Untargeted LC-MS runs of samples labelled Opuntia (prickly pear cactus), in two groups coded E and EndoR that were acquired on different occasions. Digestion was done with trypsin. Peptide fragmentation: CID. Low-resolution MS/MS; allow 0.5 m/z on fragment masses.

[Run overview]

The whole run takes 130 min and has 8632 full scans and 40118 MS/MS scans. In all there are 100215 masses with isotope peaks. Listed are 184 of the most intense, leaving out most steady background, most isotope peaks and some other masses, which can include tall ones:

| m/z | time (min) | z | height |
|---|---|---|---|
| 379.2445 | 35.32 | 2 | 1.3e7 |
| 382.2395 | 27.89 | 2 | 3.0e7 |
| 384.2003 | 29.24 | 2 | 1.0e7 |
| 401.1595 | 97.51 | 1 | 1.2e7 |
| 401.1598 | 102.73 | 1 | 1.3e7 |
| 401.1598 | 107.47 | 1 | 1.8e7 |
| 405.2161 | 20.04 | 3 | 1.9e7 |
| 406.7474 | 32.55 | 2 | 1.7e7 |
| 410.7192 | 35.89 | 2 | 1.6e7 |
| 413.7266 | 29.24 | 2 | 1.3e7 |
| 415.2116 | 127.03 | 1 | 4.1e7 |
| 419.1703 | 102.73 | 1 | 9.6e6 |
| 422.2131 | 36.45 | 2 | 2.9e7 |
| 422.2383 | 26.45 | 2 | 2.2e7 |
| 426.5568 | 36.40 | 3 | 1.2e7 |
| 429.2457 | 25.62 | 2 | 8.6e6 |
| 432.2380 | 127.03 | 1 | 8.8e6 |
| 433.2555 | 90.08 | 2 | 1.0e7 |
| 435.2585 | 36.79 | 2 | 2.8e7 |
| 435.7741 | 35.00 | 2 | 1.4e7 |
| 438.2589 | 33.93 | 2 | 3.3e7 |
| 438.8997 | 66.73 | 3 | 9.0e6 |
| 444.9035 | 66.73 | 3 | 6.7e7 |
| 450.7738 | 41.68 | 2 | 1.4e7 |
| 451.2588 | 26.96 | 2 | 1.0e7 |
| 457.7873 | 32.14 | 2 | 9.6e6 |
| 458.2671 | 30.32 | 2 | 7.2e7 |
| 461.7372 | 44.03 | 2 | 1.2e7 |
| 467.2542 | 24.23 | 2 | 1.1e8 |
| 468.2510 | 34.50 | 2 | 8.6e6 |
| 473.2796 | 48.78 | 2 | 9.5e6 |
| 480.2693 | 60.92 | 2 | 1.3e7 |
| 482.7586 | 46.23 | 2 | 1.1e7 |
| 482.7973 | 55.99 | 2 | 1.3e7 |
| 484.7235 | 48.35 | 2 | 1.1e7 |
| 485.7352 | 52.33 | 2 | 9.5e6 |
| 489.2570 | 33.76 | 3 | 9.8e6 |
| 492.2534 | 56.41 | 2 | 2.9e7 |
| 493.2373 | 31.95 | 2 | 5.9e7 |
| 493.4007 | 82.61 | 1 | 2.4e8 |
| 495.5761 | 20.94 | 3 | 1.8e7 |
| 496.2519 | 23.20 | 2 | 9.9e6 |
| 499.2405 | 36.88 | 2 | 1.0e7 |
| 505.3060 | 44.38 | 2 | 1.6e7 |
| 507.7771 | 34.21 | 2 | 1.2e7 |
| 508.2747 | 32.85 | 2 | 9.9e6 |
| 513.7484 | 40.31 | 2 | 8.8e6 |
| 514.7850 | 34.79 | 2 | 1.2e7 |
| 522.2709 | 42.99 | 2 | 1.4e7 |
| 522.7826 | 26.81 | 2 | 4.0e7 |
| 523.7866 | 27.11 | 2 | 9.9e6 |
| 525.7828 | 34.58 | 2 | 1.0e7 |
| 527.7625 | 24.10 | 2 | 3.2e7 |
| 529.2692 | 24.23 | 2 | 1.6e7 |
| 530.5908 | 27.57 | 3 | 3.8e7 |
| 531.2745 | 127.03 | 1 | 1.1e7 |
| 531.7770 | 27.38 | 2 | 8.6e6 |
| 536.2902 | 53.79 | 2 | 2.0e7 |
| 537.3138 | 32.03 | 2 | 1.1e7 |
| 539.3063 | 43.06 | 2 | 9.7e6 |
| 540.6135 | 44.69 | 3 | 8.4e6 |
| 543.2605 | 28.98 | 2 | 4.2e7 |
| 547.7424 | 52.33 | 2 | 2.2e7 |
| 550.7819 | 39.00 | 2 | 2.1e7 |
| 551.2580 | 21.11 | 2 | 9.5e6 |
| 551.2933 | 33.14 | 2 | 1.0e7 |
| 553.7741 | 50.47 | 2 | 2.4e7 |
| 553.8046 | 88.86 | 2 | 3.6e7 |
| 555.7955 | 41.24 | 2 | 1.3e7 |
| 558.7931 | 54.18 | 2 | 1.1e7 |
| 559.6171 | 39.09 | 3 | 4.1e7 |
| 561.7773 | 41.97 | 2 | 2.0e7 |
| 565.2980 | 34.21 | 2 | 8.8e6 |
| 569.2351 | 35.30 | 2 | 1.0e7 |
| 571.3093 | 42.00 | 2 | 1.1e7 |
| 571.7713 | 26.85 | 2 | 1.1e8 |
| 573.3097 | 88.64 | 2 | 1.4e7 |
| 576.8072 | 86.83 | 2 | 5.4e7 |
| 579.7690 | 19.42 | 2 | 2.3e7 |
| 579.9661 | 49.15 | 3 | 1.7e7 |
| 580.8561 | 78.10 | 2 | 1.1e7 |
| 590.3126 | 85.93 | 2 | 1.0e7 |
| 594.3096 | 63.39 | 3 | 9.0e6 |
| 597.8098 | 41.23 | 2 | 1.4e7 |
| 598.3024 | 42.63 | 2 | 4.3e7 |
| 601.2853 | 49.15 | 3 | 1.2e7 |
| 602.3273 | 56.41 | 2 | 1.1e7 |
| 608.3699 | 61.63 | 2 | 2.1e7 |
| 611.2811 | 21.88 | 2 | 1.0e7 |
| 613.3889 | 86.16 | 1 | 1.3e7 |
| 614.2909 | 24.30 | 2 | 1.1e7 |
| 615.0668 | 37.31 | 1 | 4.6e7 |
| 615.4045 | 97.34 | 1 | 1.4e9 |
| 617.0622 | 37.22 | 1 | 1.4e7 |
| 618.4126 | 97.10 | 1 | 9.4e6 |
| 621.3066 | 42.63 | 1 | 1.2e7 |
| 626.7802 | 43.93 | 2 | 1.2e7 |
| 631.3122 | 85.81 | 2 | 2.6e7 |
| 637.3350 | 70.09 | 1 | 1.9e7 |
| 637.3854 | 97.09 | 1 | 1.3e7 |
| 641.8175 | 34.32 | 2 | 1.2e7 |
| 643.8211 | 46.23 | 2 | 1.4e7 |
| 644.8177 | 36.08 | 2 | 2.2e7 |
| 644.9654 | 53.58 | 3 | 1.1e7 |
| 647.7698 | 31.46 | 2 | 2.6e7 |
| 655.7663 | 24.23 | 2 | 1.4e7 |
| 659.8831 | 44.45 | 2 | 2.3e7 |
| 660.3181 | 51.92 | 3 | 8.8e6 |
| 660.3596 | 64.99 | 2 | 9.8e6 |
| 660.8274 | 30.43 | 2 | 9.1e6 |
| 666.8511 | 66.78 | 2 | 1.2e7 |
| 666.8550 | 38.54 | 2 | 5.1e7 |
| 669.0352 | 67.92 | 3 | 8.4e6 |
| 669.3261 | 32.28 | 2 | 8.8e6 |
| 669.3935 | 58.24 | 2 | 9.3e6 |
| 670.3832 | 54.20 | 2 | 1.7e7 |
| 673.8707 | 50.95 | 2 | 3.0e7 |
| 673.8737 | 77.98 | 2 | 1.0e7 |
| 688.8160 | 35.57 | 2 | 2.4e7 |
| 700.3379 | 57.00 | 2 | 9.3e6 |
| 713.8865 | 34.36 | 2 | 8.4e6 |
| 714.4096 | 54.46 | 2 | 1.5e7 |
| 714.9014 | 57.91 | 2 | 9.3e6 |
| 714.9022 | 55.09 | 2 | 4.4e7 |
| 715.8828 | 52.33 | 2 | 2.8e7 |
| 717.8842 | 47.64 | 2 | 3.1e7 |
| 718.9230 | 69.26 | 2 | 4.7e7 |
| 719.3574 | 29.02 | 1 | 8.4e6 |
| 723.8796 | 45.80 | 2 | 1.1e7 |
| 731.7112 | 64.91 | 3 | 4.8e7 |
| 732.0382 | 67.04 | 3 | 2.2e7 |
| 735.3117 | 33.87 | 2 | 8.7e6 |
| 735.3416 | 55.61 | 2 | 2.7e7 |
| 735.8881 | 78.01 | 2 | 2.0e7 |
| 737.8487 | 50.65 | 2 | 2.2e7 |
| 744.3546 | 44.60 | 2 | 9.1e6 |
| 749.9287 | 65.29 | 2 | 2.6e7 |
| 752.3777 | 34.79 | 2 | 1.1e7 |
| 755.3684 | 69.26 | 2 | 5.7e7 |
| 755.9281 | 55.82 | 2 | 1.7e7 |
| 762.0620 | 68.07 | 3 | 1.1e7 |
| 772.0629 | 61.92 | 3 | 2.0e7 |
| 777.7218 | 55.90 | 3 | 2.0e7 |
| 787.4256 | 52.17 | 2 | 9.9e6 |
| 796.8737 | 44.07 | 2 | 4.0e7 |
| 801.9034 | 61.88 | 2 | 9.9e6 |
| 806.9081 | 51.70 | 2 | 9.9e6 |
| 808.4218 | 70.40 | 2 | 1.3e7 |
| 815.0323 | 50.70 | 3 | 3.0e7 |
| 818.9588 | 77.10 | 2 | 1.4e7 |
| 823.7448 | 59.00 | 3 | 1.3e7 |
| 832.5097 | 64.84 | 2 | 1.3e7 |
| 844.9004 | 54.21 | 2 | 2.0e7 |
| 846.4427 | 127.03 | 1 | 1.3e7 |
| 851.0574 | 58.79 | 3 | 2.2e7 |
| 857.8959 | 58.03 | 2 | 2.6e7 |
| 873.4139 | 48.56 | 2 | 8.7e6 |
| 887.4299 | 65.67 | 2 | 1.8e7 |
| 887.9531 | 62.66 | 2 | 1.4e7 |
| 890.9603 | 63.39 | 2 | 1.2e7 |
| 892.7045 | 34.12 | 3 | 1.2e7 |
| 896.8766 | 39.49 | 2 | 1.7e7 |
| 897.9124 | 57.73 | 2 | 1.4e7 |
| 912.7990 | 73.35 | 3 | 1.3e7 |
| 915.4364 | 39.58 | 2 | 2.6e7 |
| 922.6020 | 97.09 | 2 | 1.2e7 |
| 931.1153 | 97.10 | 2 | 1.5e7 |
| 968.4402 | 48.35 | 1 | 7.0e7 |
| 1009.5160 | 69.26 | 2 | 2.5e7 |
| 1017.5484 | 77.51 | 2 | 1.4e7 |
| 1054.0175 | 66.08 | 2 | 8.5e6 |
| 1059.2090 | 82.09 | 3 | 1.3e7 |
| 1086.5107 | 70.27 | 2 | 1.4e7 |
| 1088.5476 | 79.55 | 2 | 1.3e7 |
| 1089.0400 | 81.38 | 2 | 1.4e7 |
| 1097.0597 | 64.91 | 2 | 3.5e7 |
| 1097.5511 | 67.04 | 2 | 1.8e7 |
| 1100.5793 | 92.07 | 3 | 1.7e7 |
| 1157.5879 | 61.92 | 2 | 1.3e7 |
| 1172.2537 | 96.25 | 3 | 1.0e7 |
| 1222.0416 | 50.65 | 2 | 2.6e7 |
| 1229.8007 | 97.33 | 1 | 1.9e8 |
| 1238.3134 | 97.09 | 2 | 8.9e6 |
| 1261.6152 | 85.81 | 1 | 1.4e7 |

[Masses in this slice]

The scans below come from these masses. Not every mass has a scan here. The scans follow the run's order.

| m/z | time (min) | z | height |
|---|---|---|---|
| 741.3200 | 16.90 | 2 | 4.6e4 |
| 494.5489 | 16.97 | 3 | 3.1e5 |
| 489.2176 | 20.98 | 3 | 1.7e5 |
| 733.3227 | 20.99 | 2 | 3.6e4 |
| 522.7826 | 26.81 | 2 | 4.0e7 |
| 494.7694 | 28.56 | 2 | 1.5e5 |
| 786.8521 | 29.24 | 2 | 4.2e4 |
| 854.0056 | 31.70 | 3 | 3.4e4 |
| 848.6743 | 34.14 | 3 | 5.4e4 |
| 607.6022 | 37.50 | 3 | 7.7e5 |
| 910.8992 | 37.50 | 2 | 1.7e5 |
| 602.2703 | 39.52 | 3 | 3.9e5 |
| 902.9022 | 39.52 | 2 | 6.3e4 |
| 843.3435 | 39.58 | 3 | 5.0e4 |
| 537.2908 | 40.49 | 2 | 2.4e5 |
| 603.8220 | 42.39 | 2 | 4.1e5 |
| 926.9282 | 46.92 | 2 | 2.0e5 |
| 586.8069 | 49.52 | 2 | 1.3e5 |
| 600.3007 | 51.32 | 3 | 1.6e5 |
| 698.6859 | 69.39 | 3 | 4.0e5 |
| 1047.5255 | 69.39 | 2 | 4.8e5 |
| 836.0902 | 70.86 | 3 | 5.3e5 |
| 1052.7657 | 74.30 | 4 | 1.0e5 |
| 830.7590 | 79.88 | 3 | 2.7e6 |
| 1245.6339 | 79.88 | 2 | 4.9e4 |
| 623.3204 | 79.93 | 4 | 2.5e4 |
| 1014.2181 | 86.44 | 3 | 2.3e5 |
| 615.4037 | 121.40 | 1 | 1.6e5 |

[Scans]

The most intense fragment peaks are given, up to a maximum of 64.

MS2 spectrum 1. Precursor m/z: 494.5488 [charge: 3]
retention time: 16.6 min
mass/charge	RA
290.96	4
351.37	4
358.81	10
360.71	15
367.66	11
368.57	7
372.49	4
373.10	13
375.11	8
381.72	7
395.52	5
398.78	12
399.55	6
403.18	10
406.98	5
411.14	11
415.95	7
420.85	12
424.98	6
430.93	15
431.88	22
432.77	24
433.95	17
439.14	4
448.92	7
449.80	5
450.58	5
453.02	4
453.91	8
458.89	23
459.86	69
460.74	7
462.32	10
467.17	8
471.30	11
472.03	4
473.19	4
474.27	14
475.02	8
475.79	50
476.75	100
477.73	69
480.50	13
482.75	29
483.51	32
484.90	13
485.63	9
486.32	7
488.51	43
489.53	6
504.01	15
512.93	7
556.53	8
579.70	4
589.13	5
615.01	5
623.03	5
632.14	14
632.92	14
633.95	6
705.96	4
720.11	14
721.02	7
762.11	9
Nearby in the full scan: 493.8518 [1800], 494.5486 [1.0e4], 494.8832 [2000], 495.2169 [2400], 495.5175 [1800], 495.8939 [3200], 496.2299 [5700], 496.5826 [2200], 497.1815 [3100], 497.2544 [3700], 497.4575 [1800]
Best candidate: AM(ox)THASFSEENNK
Confidence: 99%
Fragment ions:
precursor-H2O³⁺ 488.51
y6²⁺ 360.71
y4 504.01
y6 720.11
y11²⁺ 632.14
b7 762.11
y3 375.11
y6 13C 721.02

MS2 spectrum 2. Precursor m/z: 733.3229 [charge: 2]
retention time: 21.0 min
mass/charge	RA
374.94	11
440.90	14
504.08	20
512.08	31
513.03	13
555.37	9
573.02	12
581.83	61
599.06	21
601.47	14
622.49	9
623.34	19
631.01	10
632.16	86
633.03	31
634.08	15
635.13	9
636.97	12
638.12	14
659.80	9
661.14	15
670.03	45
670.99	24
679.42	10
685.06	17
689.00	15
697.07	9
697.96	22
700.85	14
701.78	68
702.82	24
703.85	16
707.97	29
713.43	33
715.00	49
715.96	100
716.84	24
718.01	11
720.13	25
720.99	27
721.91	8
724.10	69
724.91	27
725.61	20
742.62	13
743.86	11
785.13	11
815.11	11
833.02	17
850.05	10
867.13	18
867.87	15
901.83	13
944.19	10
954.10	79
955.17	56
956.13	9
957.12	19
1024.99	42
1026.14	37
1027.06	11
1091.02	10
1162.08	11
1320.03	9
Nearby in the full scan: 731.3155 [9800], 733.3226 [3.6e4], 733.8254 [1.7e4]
Against scan 1, the neutral mass is about 15.99 Da lighter. Recurring here: that scan's y3, y4, y6 and y11²⁺.
Best candidate: AMTHASFSEENNK
Confidence: 99%
Fragment ions:
y11²⁺ 632.16
y8 954.10
precursor-H2O²⁺ 724.10
y10²⁺ 581.83
y8 13C 955.17
b5 512.08
y6 720.13
b6 599.06
y4 504.08
y7 867.13
b4 440.90
b5 13C 513.03
b8-H2O 815.11
y3 374.94
b9-H2O 944.19

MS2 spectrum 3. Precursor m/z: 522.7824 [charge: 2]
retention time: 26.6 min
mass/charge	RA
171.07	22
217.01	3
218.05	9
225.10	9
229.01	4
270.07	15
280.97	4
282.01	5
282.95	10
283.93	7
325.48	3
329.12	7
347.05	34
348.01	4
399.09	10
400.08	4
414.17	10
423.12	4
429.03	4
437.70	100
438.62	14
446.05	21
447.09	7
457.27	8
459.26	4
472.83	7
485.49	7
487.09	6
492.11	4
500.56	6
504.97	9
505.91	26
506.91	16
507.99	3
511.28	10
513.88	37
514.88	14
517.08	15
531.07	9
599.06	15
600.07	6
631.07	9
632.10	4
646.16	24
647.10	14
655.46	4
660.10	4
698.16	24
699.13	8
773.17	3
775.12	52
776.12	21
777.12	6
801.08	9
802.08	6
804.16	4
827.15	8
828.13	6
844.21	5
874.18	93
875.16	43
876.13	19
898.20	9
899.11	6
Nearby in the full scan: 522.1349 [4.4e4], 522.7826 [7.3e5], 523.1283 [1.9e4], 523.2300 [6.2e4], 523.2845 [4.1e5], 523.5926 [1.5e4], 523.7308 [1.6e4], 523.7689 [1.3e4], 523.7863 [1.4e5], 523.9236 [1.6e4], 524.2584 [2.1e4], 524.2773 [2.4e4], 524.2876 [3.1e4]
Best candidate: AVVEEAVEAK
Confidence: 99%
Fragment ions:
y8²⁺ 437.70
y8 874.18
y7 775.12
y8 13C 875.16
precursor-H2O²⁺ 513.88
y3 347.05
y6 646.16
b7 698.16
b2 171.07
y7 13C 776.12
y4 446.05
b6 599.06
y5 517.08
b3 270.07
b4 399.09
b9 898.20
y2 218.05
b7 13C 699.13
b8 827.15
y3-H2O 329.12
y4 13C 447.09
b6 13C 600.07
y9²⁺ 487.09
b9 13C 899.11
b4 13C 400.08

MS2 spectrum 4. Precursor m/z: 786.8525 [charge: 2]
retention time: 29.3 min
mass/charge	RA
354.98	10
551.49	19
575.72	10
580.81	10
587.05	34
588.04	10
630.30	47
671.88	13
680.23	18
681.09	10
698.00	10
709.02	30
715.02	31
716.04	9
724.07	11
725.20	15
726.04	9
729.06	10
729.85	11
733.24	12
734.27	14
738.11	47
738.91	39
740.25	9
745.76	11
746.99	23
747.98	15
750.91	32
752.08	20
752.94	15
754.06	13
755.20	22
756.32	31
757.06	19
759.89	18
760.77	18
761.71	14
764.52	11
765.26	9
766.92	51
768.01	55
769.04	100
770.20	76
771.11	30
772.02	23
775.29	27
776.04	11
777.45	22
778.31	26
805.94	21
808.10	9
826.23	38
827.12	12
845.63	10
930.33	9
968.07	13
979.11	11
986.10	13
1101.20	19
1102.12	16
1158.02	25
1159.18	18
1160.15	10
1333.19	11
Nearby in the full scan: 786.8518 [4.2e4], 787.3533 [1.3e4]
Best candidate: VDVTGPEQC(cam)PEEGR
Confidence: 99%
Fragment ions:
y11²⁺ 630.30
b8 826.23
y5 587.05
y6 746.99
y9 1101.20
b7-H2O or y12²⁺ 680.23
y9 13C 1102.12
b9 or y8-H2O 986.10
b8 13C 827.12
b7 698.00
y5 13C 588.04
y6-H2O 729.06
b8-H2O 808.10

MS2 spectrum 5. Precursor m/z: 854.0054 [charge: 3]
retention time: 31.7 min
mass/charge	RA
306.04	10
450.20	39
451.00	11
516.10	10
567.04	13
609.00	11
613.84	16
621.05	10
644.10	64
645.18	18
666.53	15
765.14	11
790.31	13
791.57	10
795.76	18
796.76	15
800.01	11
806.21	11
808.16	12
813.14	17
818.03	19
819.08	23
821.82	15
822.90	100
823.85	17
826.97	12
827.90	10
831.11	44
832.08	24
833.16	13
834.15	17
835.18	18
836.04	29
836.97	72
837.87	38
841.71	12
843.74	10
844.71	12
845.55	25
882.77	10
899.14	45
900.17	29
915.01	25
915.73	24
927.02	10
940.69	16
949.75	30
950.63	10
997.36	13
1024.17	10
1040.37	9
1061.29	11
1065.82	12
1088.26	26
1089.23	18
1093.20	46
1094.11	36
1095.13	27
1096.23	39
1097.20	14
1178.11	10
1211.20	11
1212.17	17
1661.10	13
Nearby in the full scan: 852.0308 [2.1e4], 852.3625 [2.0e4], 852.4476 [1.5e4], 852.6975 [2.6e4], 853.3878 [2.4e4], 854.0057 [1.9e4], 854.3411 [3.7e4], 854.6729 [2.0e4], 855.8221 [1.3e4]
Best candidate: M(ox)YQGAGGDMGGAM(ox)DDDGPSAGASGAGPK
Confidence: 55%
Other possibilities: M(ox)YQGAGGDM(ox)GGAMDDDGPSAGASGAGPK (prob. 35%)
The peaks do not settle the modification site.
Fragment ions under the best match:
y8 644.10
y11 899.14
b17²⁺ 831.11
y11²⁺ 450.20
y11 13C 900.17
y8 13C 645.18
y21²⁺ 940.69
b5 567.04
y23²⁺ 997.36
y25²⁺ 1061.29
y6 516.10
y20²⁺ 882.77

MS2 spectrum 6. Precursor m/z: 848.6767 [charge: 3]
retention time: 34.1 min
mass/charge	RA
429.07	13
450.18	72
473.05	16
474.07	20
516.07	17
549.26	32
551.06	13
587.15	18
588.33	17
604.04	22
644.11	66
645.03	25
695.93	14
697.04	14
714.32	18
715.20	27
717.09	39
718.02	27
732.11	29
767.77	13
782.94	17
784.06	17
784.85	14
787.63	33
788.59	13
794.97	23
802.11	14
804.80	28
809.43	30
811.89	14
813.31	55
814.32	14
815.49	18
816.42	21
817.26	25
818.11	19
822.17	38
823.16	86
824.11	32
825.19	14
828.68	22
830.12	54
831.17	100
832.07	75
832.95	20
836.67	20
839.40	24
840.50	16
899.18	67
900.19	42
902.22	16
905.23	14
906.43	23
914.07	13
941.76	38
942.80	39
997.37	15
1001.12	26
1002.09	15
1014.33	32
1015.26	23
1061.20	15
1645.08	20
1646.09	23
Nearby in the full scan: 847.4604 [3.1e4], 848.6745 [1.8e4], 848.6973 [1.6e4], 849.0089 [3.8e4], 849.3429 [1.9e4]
Best candidate: MYQGAGGDMGGAM(ox)DDDGPSAGASGAGPK
Confidence: 40%
Other possibilities: MYQGAGGDM(ox)GGAMDDDGPSAGASGAGPK (prob. 35%); M(ox)YQGAGGDMGGAMDDDGPSAGASGAGPK (prob. 10%)
The peaks do not settle the modification site.
Fragment ions under the best match:
b17²⁺ 823.16
y11²⁺ 450.18
y11 899.18
y8 644.11
y11 13C 900.19
b20-H2O²⁺ 941.76
y9 715.20
y8 13C 645.03
y19²⁺ 817.26
b16²⁺ 794.97
b19-H2O²⁺ 906.43
y7 587.15
y6 516.07
y23²⁺ 997.37
y25²⁺ 1061.20
y10 802.11
b5 551.06
y5 429.07

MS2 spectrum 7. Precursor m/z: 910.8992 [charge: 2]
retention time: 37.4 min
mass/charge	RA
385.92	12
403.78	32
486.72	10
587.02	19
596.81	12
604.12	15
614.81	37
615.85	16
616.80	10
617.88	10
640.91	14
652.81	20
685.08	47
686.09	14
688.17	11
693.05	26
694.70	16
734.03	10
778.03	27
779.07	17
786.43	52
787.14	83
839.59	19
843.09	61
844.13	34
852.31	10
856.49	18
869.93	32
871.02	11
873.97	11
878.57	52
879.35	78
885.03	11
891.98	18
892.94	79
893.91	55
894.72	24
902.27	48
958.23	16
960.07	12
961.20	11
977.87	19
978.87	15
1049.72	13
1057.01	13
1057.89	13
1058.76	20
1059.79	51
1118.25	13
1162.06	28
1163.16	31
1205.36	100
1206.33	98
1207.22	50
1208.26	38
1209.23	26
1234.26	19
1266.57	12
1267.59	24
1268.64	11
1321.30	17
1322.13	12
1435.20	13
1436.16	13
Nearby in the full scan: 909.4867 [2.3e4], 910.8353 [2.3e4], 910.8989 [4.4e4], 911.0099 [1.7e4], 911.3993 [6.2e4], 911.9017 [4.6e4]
Best candidate: M(ox)THNSFEDGTPTWGPK
Confidence: 99%
Fragment ions:
y14²⁺ 787.14
y8 843.09
y6 685.08
y8 13C 844.13
b5 587.02
y11 1234.26
y12 1321.30
y9 958.23
y6 13C 686.09
b10-H2O 1118.25
y13 13C 1436.16
y13 1435.20
b3 385.92
b8-H2O 960.07
y12 13C 1322.13
y11²⁺ 617.88
b6 734.03

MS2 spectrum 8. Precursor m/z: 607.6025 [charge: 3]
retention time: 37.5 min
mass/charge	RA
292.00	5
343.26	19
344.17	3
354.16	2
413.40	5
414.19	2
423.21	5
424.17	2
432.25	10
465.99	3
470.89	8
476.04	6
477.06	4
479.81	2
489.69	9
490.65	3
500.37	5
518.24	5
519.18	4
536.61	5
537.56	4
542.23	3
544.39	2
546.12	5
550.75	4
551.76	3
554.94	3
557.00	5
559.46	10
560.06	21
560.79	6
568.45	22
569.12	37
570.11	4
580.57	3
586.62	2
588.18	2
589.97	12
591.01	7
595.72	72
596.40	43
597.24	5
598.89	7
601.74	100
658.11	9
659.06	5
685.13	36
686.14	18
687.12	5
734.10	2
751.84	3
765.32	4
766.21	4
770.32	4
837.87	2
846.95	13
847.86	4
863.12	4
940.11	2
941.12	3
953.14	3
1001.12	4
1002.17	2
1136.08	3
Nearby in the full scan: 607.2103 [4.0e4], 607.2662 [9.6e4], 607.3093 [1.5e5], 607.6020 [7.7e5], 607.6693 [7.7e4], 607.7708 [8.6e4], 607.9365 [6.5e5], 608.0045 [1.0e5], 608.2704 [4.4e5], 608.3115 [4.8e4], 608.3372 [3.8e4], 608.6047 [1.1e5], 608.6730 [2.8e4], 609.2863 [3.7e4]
Best candidate: M(ox)THNSFEDGTPTWGPK
Confidence: 99%
Fragment ions:
precursor-H2O³⁺ 601.74
y6 685.13
b10²⁺ 568.45
b10-H2O²⁺ or b10-NH3²⁺ 560.06
y6²⁺ 343.26
y6 13C 686.14
b7²⁺ 432.25
b8²⁺ 489.69
b9²⁺ 518.24
y9²⁺ 479.81
y5 588.18
y10²⁺ 544.39

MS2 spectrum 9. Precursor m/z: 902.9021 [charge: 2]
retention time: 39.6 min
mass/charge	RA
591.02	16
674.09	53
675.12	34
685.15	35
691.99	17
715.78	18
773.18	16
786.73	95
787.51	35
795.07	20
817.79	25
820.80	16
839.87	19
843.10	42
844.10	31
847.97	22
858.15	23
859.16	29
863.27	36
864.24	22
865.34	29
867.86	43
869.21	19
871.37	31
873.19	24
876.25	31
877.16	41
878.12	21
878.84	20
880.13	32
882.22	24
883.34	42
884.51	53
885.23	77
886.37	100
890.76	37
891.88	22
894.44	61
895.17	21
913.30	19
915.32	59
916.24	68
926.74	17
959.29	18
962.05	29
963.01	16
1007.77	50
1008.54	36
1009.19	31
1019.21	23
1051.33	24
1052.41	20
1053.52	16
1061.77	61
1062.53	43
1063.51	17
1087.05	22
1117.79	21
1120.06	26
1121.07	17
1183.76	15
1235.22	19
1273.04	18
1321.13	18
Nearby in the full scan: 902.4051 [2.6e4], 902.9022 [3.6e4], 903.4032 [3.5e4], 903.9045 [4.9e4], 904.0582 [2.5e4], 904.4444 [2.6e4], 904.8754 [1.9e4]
Relative to scan 7, this peptide measures about 15.99 Da lighter. The peaks in common include scan 7's y6, y8 and y14²⁺.
Best candidate: MTHNSFEDGTPTWGPK
Confidence: 90%
Fragment ions:
y14²⁺ 786.73
y8 843.10
y6 685.15
b8 962.05
b9 1019.21
b8 13C 963.01

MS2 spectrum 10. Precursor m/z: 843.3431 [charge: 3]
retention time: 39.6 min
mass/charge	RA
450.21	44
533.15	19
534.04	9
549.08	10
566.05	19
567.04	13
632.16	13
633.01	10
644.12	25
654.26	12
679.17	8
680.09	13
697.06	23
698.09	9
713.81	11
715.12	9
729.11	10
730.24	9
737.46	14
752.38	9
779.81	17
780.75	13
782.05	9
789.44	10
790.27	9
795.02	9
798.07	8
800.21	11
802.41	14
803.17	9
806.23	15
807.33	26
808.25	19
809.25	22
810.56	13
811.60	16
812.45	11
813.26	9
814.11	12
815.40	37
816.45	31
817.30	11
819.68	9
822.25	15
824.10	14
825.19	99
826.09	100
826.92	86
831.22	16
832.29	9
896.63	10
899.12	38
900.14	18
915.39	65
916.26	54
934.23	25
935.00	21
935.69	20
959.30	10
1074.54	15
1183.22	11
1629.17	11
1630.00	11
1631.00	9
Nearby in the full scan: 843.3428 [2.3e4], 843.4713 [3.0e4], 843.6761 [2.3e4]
Best candidate: MYQGAGGDMGGAMDDDGPSAGASGAGPK
Confidence: 90%
Fragment ions:
y11²⁺ 450.21
y11 899.12
b17²⁺ 815.40
y8 644.12
y9-H2O 697.06
y19²⁺ 809.25
y11 13C 900.14
b17-H2O²⁺ 806.23
b17 1629.17
b17 13C 1630.00
b15²⁺ 729.11
y9-H2O 13C 698.09
y9 715.12
y17²⁺ 752.38

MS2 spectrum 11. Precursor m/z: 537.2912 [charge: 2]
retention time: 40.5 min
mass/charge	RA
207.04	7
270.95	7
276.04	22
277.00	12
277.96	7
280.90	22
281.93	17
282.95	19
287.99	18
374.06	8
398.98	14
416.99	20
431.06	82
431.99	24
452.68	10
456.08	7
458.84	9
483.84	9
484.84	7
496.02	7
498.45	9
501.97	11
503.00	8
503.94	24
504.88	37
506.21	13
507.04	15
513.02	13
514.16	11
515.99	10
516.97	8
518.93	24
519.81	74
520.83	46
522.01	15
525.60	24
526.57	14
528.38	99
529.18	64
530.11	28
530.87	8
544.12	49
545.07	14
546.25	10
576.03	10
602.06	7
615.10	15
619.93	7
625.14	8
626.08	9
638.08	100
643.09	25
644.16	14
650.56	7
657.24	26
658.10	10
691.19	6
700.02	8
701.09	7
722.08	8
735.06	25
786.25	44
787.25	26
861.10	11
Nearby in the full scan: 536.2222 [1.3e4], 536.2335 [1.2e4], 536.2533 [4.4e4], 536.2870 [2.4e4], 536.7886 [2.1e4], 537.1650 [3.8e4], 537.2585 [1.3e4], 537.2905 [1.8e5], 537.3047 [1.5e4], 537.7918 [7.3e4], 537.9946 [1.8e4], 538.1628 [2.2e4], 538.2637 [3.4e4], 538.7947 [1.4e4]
Best candidate: WTEIIGQAR
Confidence: 99%
Fragment ions:
precursor-H2O²⁺ 528.38
y4 431.06
y5 544.12
y7 786.25
y6 657.24
y7 13C 787.25
b5 643.09
y4 13C 431.99
b3 416.99
b2 287.99
y5 13C 545.07
b3-H2O 398.98
b5 13C 644.16
y6 13C 658.10
y3 374.06
b5-H2O 625.14
b2-NH3 270.95

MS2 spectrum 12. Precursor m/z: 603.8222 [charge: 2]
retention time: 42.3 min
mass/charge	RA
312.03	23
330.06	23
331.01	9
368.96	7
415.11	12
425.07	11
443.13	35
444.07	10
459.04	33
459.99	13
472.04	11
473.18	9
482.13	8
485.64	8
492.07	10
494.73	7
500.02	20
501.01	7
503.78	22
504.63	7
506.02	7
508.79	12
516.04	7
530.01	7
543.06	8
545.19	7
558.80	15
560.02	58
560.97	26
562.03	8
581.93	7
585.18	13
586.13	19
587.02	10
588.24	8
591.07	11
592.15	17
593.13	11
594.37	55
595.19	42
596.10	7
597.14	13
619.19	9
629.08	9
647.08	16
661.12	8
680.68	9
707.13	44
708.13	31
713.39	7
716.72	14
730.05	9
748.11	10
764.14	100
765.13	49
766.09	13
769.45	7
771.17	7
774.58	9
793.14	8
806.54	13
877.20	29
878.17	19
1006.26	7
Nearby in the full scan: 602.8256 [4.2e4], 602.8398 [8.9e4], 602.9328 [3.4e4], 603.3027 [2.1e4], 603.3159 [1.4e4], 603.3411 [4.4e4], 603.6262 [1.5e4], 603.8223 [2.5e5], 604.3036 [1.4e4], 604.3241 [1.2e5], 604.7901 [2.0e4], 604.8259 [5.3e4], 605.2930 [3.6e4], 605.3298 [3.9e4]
Best candidate: LSELGFTPAGSK
Confidence: 99%
Fragment ions:
y8 764.14
y6 560.02
precursor-H2O²⁺ 594.37
y8 13C 765.13
y7 707.13
b4 443.13
y5 459.04
y9 877.20
y6 13C 560.97
b3-H2O 312.03
b3 330.06
y10²⁺ 503.78
b5 500.02
y9 13C 878.17
b6 647.08
y5 13C 459.99
a4 415.11
b4-H2O 425.07
a5 472.04
b7 748.11
b4 13C 444.07
b6-H2O 629.08
b5-H2O 482.13
y6-NH3 543.06
y10 1006.26
b5 13C 501.01

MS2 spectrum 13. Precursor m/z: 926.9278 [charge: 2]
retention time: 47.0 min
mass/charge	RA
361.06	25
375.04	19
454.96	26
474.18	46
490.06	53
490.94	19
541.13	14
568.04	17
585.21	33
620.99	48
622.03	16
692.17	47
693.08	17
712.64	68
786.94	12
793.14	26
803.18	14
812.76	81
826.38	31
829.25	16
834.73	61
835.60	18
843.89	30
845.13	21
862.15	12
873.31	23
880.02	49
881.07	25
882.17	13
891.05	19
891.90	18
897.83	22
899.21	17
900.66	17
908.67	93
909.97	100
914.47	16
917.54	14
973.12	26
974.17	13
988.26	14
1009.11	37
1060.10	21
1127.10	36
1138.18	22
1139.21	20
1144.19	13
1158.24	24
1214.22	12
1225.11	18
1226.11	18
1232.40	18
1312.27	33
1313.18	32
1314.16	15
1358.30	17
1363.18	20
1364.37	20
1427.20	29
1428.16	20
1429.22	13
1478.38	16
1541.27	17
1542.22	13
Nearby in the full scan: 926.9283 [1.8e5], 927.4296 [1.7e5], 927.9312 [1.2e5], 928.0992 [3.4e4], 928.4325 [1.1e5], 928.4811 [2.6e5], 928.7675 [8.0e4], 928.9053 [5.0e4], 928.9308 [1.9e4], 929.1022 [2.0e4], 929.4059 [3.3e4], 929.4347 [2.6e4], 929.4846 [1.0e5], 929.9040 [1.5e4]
Best candidate: ALQLDSSEESTAMDVEK
Confidence: 99%
Fragment ions:
y15²⁺ 834.73
y4 490.06
y8 880.02
y5 620.99
y6 692.17
y9 1009.11
y12 1312.27
y12 13C 1313.18
y13 1427.20
y7 793.14
b9 973.12
y8 13C 881.07
y10 1138.18
b10 1060.10
b13 1363.18
y13 13C 1428.16
b13 13C 1364.37
y10 13C 1139.21
y16²⁺ 891.05
y4 13C 490.94
y3 375.04
y11 1225.11
b12 1232.40
y6 13C 693.08
y5 13C 622.03
b14 1478.38
precursor-H2O²⁺ 917.54
b5 541.13
b11-NH3 1144.19
b9 13C 974.17
b12-H2O 1214.22
y8-H2O 862.15

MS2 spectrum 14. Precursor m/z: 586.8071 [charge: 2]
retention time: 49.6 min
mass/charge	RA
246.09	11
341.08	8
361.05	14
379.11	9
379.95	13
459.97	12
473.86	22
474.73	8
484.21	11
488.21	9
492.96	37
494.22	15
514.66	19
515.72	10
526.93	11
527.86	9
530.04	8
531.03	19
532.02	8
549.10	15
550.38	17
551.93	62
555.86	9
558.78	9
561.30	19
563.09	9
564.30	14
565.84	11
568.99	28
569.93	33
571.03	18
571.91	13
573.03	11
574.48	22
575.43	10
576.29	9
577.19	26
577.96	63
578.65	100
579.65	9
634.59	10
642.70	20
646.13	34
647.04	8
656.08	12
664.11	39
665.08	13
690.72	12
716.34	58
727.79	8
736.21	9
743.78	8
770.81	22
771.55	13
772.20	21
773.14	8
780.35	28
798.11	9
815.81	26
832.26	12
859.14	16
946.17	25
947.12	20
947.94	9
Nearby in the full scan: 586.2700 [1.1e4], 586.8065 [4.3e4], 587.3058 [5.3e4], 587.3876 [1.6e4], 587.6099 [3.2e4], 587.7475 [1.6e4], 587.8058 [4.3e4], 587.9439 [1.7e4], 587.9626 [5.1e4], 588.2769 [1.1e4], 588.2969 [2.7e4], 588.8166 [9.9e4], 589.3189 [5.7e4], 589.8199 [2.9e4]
Best candidate: LINWDAVN(deam)AR
Confidence: 98%
Fragment ions:
precursor-NH3²⁺ 578.65
precursor-H2O²⁺ 577.96
y6 646.13
y8 946.17
y5 531.03
y3 361.05
y7 832.26
y4 459.97
b4 526.93
y2 246.09
y6 13C 647.04
b3 341.08
y5 13C 532.02

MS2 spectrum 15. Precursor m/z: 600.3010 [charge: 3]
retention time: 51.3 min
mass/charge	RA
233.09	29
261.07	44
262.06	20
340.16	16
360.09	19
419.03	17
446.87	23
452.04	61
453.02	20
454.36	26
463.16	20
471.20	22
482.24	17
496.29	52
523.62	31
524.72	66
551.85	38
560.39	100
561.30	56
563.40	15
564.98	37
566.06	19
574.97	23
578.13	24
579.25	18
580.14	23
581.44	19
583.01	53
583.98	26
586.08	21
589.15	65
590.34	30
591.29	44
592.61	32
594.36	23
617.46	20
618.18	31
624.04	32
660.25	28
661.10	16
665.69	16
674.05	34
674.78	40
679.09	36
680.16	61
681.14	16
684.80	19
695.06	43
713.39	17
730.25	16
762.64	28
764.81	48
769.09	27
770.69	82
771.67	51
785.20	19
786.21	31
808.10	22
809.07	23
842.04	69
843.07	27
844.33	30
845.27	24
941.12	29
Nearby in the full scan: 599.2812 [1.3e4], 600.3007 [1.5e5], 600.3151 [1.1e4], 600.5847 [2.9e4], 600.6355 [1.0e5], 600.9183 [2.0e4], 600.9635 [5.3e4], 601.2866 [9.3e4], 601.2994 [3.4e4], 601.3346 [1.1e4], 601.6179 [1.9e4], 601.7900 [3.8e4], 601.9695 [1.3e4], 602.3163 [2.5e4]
Best candidate: FNPHALPDVENINYR
Confidence: 99%
Fragment ions:
y9²⁺ 560.39
y3 452.04
b6 680.16
b9²⁺ 496.29
b12²⁺ 674.78
y4 564.98
y5 679.09
b11²⁺ 618.18
y13²⁺ 769.09
y7²⁺ 454.36
precursor-H2O³⁺ 594.36
b8²⁺ 446.87
y6 808.10
y3 13C 453.02
y5²⁺ 340.16
b6 13C 681.14

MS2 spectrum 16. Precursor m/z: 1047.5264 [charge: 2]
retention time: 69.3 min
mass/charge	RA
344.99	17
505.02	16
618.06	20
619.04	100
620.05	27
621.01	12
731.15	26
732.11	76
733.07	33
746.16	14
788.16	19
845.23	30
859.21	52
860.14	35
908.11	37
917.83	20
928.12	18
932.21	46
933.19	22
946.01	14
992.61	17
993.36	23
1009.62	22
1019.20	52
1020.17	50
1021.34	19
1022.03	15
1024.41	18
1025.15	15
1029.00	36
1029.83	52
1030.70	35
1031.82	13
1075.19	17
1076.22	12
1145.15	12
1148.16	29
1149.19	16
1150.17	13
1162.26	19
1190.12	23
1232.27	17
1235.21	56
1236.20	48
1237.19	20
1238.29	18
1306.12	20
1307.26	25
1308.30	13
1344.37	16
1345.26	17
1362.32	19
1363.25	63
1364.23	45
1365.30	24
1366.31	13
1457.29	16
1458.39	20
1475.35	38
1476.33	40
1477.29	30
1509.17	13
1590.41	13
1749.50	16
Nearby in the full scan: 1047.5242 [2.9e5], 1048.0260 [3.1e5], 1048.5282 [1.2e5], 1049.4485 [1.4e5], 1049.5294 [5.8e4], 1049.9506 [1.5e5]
Best candidate: IFVEELGASESSLLNC(cam)TPK
Confidence: 99%
Fragment ions:
y5 619.04
y6 732.11
y13 1363.25
y11 1235.21
y9 1019.20
b8 859.21
y11 13C 1236.20
y8 932.21
y13 13C 1364.23
y14 1476.33
b14 1475.35
b8 13C 860.14
y6 13C 733.07
y14 13C 1477.29
y7 845.23
y10 1148.16
y5 13C 620.05
b6 731.15
y8 13C 933.19
b5 618.06
b11 1162.26
b13 1362.32
b7 788.16
b9-H2O 928.12
y3 344.99
b10 1075.19
b13-H2O 1344.37
b16 1749.50
y4 505.02
y10 13C 1149.19
b10 13C 1076.22

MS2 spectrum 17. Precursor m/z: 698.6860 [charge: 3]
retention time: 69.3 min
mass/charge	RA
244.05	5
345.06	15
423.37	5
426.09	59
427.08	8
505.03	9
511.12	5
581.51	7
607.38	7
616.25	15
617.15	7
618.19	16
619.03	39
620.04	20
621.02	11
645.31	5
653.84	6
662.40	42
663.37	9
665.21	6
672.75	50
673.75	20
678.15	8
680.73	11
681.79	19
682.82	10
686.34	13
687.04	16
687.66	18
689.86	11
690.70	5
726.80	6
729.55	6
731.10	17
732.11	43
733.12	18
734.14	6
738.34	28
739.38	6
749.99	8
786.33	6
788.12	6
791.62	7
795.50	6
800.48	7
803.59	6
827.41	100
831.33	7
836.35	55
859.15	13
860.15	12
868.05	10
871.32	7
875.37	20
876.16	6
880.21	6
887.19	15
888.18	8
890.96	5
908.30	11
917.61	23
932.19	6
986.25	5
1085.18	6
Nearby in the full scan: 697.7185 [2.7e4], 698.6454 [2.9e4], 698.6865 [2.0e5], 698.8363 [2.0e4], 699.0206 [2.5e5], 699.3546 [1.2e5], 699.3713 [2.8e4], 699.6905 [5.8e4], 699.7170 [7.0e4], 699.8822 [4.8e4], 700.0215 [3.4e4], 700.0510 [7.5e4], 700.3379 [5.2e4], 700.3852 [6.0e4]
Same neutral mass as scan 16, at another charge and at about the same time. Recurring here: that scan's b6, b7, b8, y3, y4, y5, y6 and y8.
Best candidate: IFVEELGASESSLLNC(cam)TPK
Confidence: 99%
Fragment ions:
b13-H2O²⁺ 672.75
y6 732.11
y5 619.03
b14²⁺ 738.34
y17²⁺ 917.61
b16²⁺ 875.37
y5 13C 620.04
b13²⁺ 681.79
y6 13C 733.12
b6 731.10
b5 or y11²⁺ 618.19
b12-H2O²⁺ 616.25
y3 345.06
b8 859.15
y17-H2O²⁺ 908.30
y16²⁺ 868.05
y4 505.03
y8 932.19
y12²⁺ 653.84
b15-H2O²⁺ 786.33
b7 788.12
y2 244.05

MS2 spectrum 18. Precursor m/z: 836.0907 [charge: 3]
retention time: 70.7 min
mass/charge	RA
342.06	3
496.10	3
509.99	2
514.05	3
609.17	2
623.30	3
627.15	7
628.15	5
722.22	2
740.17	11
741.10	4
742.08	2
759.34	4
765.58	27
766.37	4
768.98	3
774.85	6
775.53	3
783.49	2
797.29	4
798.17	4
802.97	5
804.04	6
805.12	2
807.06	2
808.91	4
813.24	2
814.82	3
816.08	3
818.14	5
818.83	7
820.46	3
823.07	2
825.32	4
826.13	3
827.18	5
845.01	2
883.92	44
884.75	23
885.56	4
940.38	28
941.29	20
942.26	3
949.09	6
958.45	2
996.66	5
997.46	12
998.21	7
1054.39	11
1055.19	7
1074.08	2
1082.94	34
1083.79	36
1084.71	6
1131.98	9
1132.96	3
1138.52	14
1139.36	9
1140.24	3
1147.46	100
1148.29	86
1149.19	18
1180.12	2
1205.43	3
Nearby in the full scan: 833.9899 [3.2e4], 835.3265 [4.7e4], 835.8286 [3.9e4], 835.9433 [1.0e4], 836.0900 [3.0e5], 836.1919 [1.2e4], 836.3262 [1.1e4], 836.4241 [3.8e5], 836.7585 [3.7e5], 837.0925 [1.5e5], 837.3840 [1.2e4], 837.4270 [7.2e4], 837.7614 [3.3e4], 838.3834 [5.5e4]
Best candidate: VIEGDLLDDYQSM(ox)TIGFHVIPK
Confidence: 99%
Fragment ions:
y20²⁺ 1147.46
y15²⁺ or b16²⁺ 883.92
y19²⁺ 1082.94
y16²⁺ 940.38
y20³⁺ 765.58
y20-H2O²⁺ 1138.52
y17²⁺ 997.46
y6 or b7 740.17
y18²⁺ 1054.39
b20²⁺ 1131.98
b6 627.15
y7 797.29
b5-H2O 496.10
y11²⁺ 623.30
b3 342.06
b5 514.05
b6-H2O 609.17

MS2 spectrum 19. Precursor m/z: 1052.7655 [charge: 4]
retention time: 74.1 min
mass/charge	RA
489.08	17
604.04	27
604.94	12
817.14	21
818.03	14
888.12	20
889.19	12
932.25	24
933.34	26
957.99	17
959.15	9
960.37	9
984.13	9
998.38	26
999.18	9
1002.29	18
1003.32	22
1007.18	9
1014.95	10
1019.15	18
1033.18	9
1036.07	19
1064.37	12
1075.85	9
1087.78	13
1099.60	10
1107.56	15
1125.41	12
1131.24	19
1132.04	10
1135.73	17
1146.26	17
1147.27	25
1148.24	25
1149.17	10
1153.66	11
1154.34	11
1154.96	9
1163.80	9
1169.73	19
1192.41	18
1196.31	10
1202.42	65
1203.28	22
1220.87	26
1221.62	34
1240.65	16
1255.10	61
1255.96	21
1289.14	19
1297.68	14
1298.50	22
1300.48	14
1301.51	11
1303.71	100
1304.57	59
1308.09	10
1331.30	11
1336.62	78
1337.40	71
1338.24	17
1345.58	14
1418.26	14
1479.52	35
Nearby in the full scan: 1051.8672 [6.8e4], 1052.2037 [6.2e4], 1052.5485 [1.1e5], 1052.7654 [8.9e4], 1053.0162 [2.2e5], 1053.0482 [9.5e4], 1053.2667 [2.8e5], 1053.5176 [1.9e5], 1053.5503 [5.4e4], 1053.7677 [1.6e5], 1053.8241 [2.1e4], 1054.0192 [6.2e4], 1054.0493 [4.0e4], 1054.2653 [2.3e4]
Best candidate: no peptide assigned

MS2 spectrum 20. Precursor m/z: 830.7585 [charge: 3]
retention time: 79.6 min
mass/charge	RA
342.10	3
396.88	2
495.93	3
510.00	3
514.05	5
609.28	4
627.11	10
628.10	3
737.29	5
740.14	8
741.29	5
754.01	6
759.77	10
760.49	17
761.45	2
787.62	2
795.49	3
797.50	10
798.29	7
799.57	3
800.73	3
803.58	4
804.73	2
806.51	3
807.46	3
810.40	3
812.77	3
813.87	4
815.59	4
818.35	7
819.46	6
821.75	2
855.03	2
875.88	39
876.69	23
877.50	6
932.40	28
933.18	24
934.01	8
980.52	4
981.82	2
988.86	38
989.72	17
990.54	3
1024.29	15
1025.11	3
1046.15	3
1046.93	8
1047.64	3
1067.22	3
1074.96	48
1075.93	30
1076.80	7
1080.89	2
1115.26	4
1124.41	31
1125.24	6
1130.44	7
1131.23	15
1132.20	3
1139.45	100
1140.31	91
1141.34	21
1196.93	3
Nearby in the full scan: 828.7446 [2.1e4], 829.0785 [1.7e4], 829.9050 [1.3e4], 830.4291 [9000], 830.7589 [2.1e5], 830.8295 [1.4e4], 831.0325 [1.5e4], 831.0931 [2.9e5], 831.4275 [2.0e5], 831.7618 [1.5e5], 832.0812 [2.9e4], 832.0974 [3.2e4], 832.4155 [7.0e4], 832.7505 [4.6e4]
Against scan 18, this peptide measures about 16.00 Da lighter. The peaks in common include that scan's b3, b5 and b6. Moved by the same mass, divided by the ion's charge: scan 18's y16²⁺ to 932.40, y19²⁺ to 1074.96, y20²⁺ to 1139.45.
Best candidate: VIEGDLLDDYQSMTIGFHVIPK
Confidence: 99%
Fragment ions:
y20²⁺ 1139.45
y19²⁺ 1074.96
y15²⁺ or b16²⁺ 875.88
y17²⁺ 988.86
b20²⁺ or y10-H2O 1124.41
y16²⁺ 932.40
y13²⁺ or y20³⁺ 760.49
b6 627.11
y7 or y21³⁺ 797.50
y14²⁺ 818.35
b5 514.05
b6 13C 628.10
b3 342.10

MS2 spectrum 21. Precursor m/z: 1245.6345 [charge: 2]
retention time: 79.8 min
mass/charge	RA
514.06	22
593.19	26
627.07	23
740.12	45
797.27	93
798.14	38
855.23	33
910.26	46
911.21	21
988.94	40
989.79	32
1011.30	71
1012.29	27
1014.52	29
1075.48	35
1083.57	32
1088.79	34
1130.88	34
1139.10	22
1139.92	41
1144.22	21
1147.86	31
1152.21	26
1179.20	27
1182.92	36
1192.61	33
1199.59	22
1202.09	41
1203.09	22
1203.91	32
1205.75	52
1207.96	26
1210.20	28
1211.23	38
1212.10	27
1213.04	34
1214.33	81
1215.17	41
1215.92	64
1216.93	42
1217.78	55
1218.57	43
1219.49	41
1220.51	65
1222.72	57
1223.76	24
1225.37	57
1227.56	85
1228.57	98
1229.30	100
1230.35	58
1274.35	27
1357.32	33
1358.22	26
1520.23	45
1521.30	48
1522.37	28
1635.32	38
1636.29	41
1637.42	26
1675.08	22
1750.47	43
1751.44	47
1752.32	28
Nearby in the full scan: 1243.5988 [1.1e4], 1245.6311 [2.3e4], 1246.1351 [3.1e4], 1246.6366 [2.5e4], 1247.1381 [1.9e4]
The same neutral mass as scan 20, in a different charge state and at about the same time. Shared peaks include scan 20's b5, b6, y17²⁺ and y20²⁺.
Best candidate: VIEGDLLDDYQSMTIGFHVIPK
Confidence: 99%
Fragment ions:
y11 1229.30
y7 797.27
y9 1011.30
y11 13C 1230.35
y8 910.26
y6 or b7 740.12
y15 or b16 1750.47
y17²⁺ 988.94
y7 13C 798.14
y12 1357.32
b8 855.23
y9 13C 1012.29
y5 593.19
y12 13C 1358.22
b6 627.07
y20²⁺ 1139.10
b5 514.06
y8 13C 911.21

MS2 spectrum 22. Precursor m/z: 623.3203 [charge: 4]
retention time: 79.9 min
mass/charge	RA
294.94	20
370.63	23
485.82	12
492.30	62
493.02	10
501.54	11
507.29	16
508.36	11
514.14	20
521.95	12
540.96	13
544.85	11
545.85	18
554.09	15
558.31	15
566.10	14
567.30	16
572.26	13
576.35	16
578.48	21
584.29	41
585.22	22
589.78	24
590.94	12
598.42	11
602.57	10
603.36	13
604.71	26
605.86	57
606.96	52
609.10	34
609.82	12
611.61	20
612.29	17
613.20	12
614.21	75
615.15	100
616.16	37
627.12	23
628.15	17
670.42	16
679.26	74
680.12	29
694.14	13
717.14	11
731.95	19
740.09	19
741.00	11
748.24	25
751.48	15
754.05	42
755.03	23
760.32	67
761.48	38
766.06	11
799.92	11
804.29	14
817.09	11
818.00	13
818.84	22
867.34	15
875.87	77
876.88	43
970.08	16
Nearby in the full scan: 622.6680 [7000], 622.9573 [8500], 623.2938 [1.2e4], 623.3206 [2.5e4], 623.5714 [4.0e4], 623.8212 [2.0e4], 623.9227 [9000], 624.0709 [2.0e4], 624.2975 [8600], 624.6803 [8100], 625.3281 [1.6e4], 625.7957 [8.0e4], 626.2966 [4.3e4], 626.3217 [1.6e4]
Against scan 18, the neutral mass is about 16.00 Da lighter. Recurring here: that scan's b5. Moved by the same mass, divided by the ion's charge: that scan's y11²⁺ to 615.15, y20³⁺ to 760.32.
Best candidate: VIEGDLLDDYQSMTIGFHVIPK
Confidence: 99%
Fragment ions:
y11²⁺ 615.15
b16²⁺ or y15²⁺ 875.87
y12²⁺ 679.26
y20³⁺ 760.32
b5 514.14
y5-NH3 576.35

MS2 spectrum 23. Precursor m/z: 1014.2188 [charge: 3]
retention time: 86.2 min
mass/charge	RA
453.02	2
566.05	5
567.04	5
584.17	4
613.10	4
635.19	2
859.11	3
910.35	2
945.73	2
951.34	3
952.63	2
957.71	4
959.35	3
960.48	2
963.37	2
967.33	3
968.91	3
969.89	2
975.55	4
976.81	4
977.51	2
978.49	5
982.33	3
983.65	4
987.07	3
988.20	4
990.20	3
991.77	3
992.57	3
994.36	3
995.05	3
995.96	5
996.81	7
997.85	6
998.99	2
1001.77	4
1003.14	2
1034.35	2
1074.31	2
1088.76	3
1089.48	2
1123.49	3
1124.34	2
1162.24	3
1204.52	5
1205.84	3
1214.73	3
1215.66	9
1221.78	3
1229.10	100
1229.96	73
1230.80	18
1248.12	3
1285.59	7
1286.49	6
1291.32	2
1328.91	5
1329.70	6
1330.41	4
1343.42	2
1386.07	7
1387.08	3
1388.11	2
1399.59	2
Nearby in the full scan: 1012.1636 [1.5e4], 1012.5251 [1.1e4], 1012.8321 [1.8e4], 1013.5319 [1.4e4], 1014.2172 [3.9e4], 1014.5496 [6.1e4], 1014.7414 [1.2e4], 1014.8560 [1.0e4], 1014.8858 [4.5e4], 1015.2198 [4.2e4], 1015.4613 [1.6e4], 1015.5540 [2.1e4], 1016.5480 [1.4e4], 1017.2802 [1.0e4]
Best candidate: no peptide assigned

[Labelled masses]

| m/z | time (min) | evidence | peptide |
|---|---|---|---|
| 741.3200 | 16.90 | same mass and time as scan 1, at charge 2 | AM(ox)THASFSEENNK |
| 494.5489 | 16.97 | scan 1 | AM(ox)THASFSEENNK |
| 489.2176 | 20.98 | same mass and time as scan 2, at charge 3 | AMTHASFSEENNK |
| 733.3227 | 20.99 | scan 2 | AMTHASFSEENNK |
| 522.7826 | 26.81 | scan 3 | AVVEEAVEAK |
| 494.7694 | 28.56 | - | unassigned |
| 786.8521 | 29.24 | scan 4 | VDVTGPEQC(cam)PEEGR |
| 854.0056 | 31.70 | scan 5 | M(ox)YQGAGGDMGGAM(ox)DDDGPSAGASGAGPK (site uncertain) |
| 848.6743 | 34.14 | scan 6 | MYQGAGGDMGGAM(ox)DDDGPSAGASGAGPK (site uncertain) |
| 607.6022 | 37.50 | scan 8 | M(ox)THNSFEDGTPTWGPK |
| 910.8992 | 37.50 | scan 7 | M(ox)THNSFEDGTPTWGPK |
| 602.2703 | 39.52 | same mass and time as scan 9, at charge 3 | MTHNSFEDGTPTWGPK |
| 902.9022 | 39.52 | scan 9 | MTHNSFEDGTPTWGPK |
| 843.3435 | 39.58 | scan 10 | MYQGAGGDMGGAMDDDGPSAGASGAGPK |
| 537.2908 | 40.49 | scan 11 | WTEIIGQAR |
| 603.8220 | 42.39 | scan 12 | LSELGFTPAGSK |
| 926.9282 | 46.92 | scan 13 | ALQLDSSEESTAMDVEK |
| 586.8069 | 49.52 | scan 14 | LINWDAVN(deam)AR |
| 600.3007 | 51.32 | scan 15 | FNPHALPDVENINYR |
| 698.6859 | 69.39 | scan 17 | IFVEELGASESSLLNC(cam)TPK |
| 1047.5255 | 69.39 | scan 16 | IFVEELGASESSLLNC(cam)TPK |
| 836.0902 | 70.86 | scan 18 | VIEGDLLDDYQSM(ox)TIGFHVIPK |
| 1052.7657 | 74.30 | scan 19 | unassigned |
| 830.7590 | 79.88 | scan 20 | VIEGDLLDDYQSMTIGFHVIPK |
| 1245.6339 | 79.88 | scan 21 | VIEGDLLDDYQSMTIGFHVIPK |
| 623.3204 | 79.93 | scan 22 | VIEGDLLDDYQSMTIGFHVIPK |
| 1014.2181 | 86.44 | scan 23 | unassigned |
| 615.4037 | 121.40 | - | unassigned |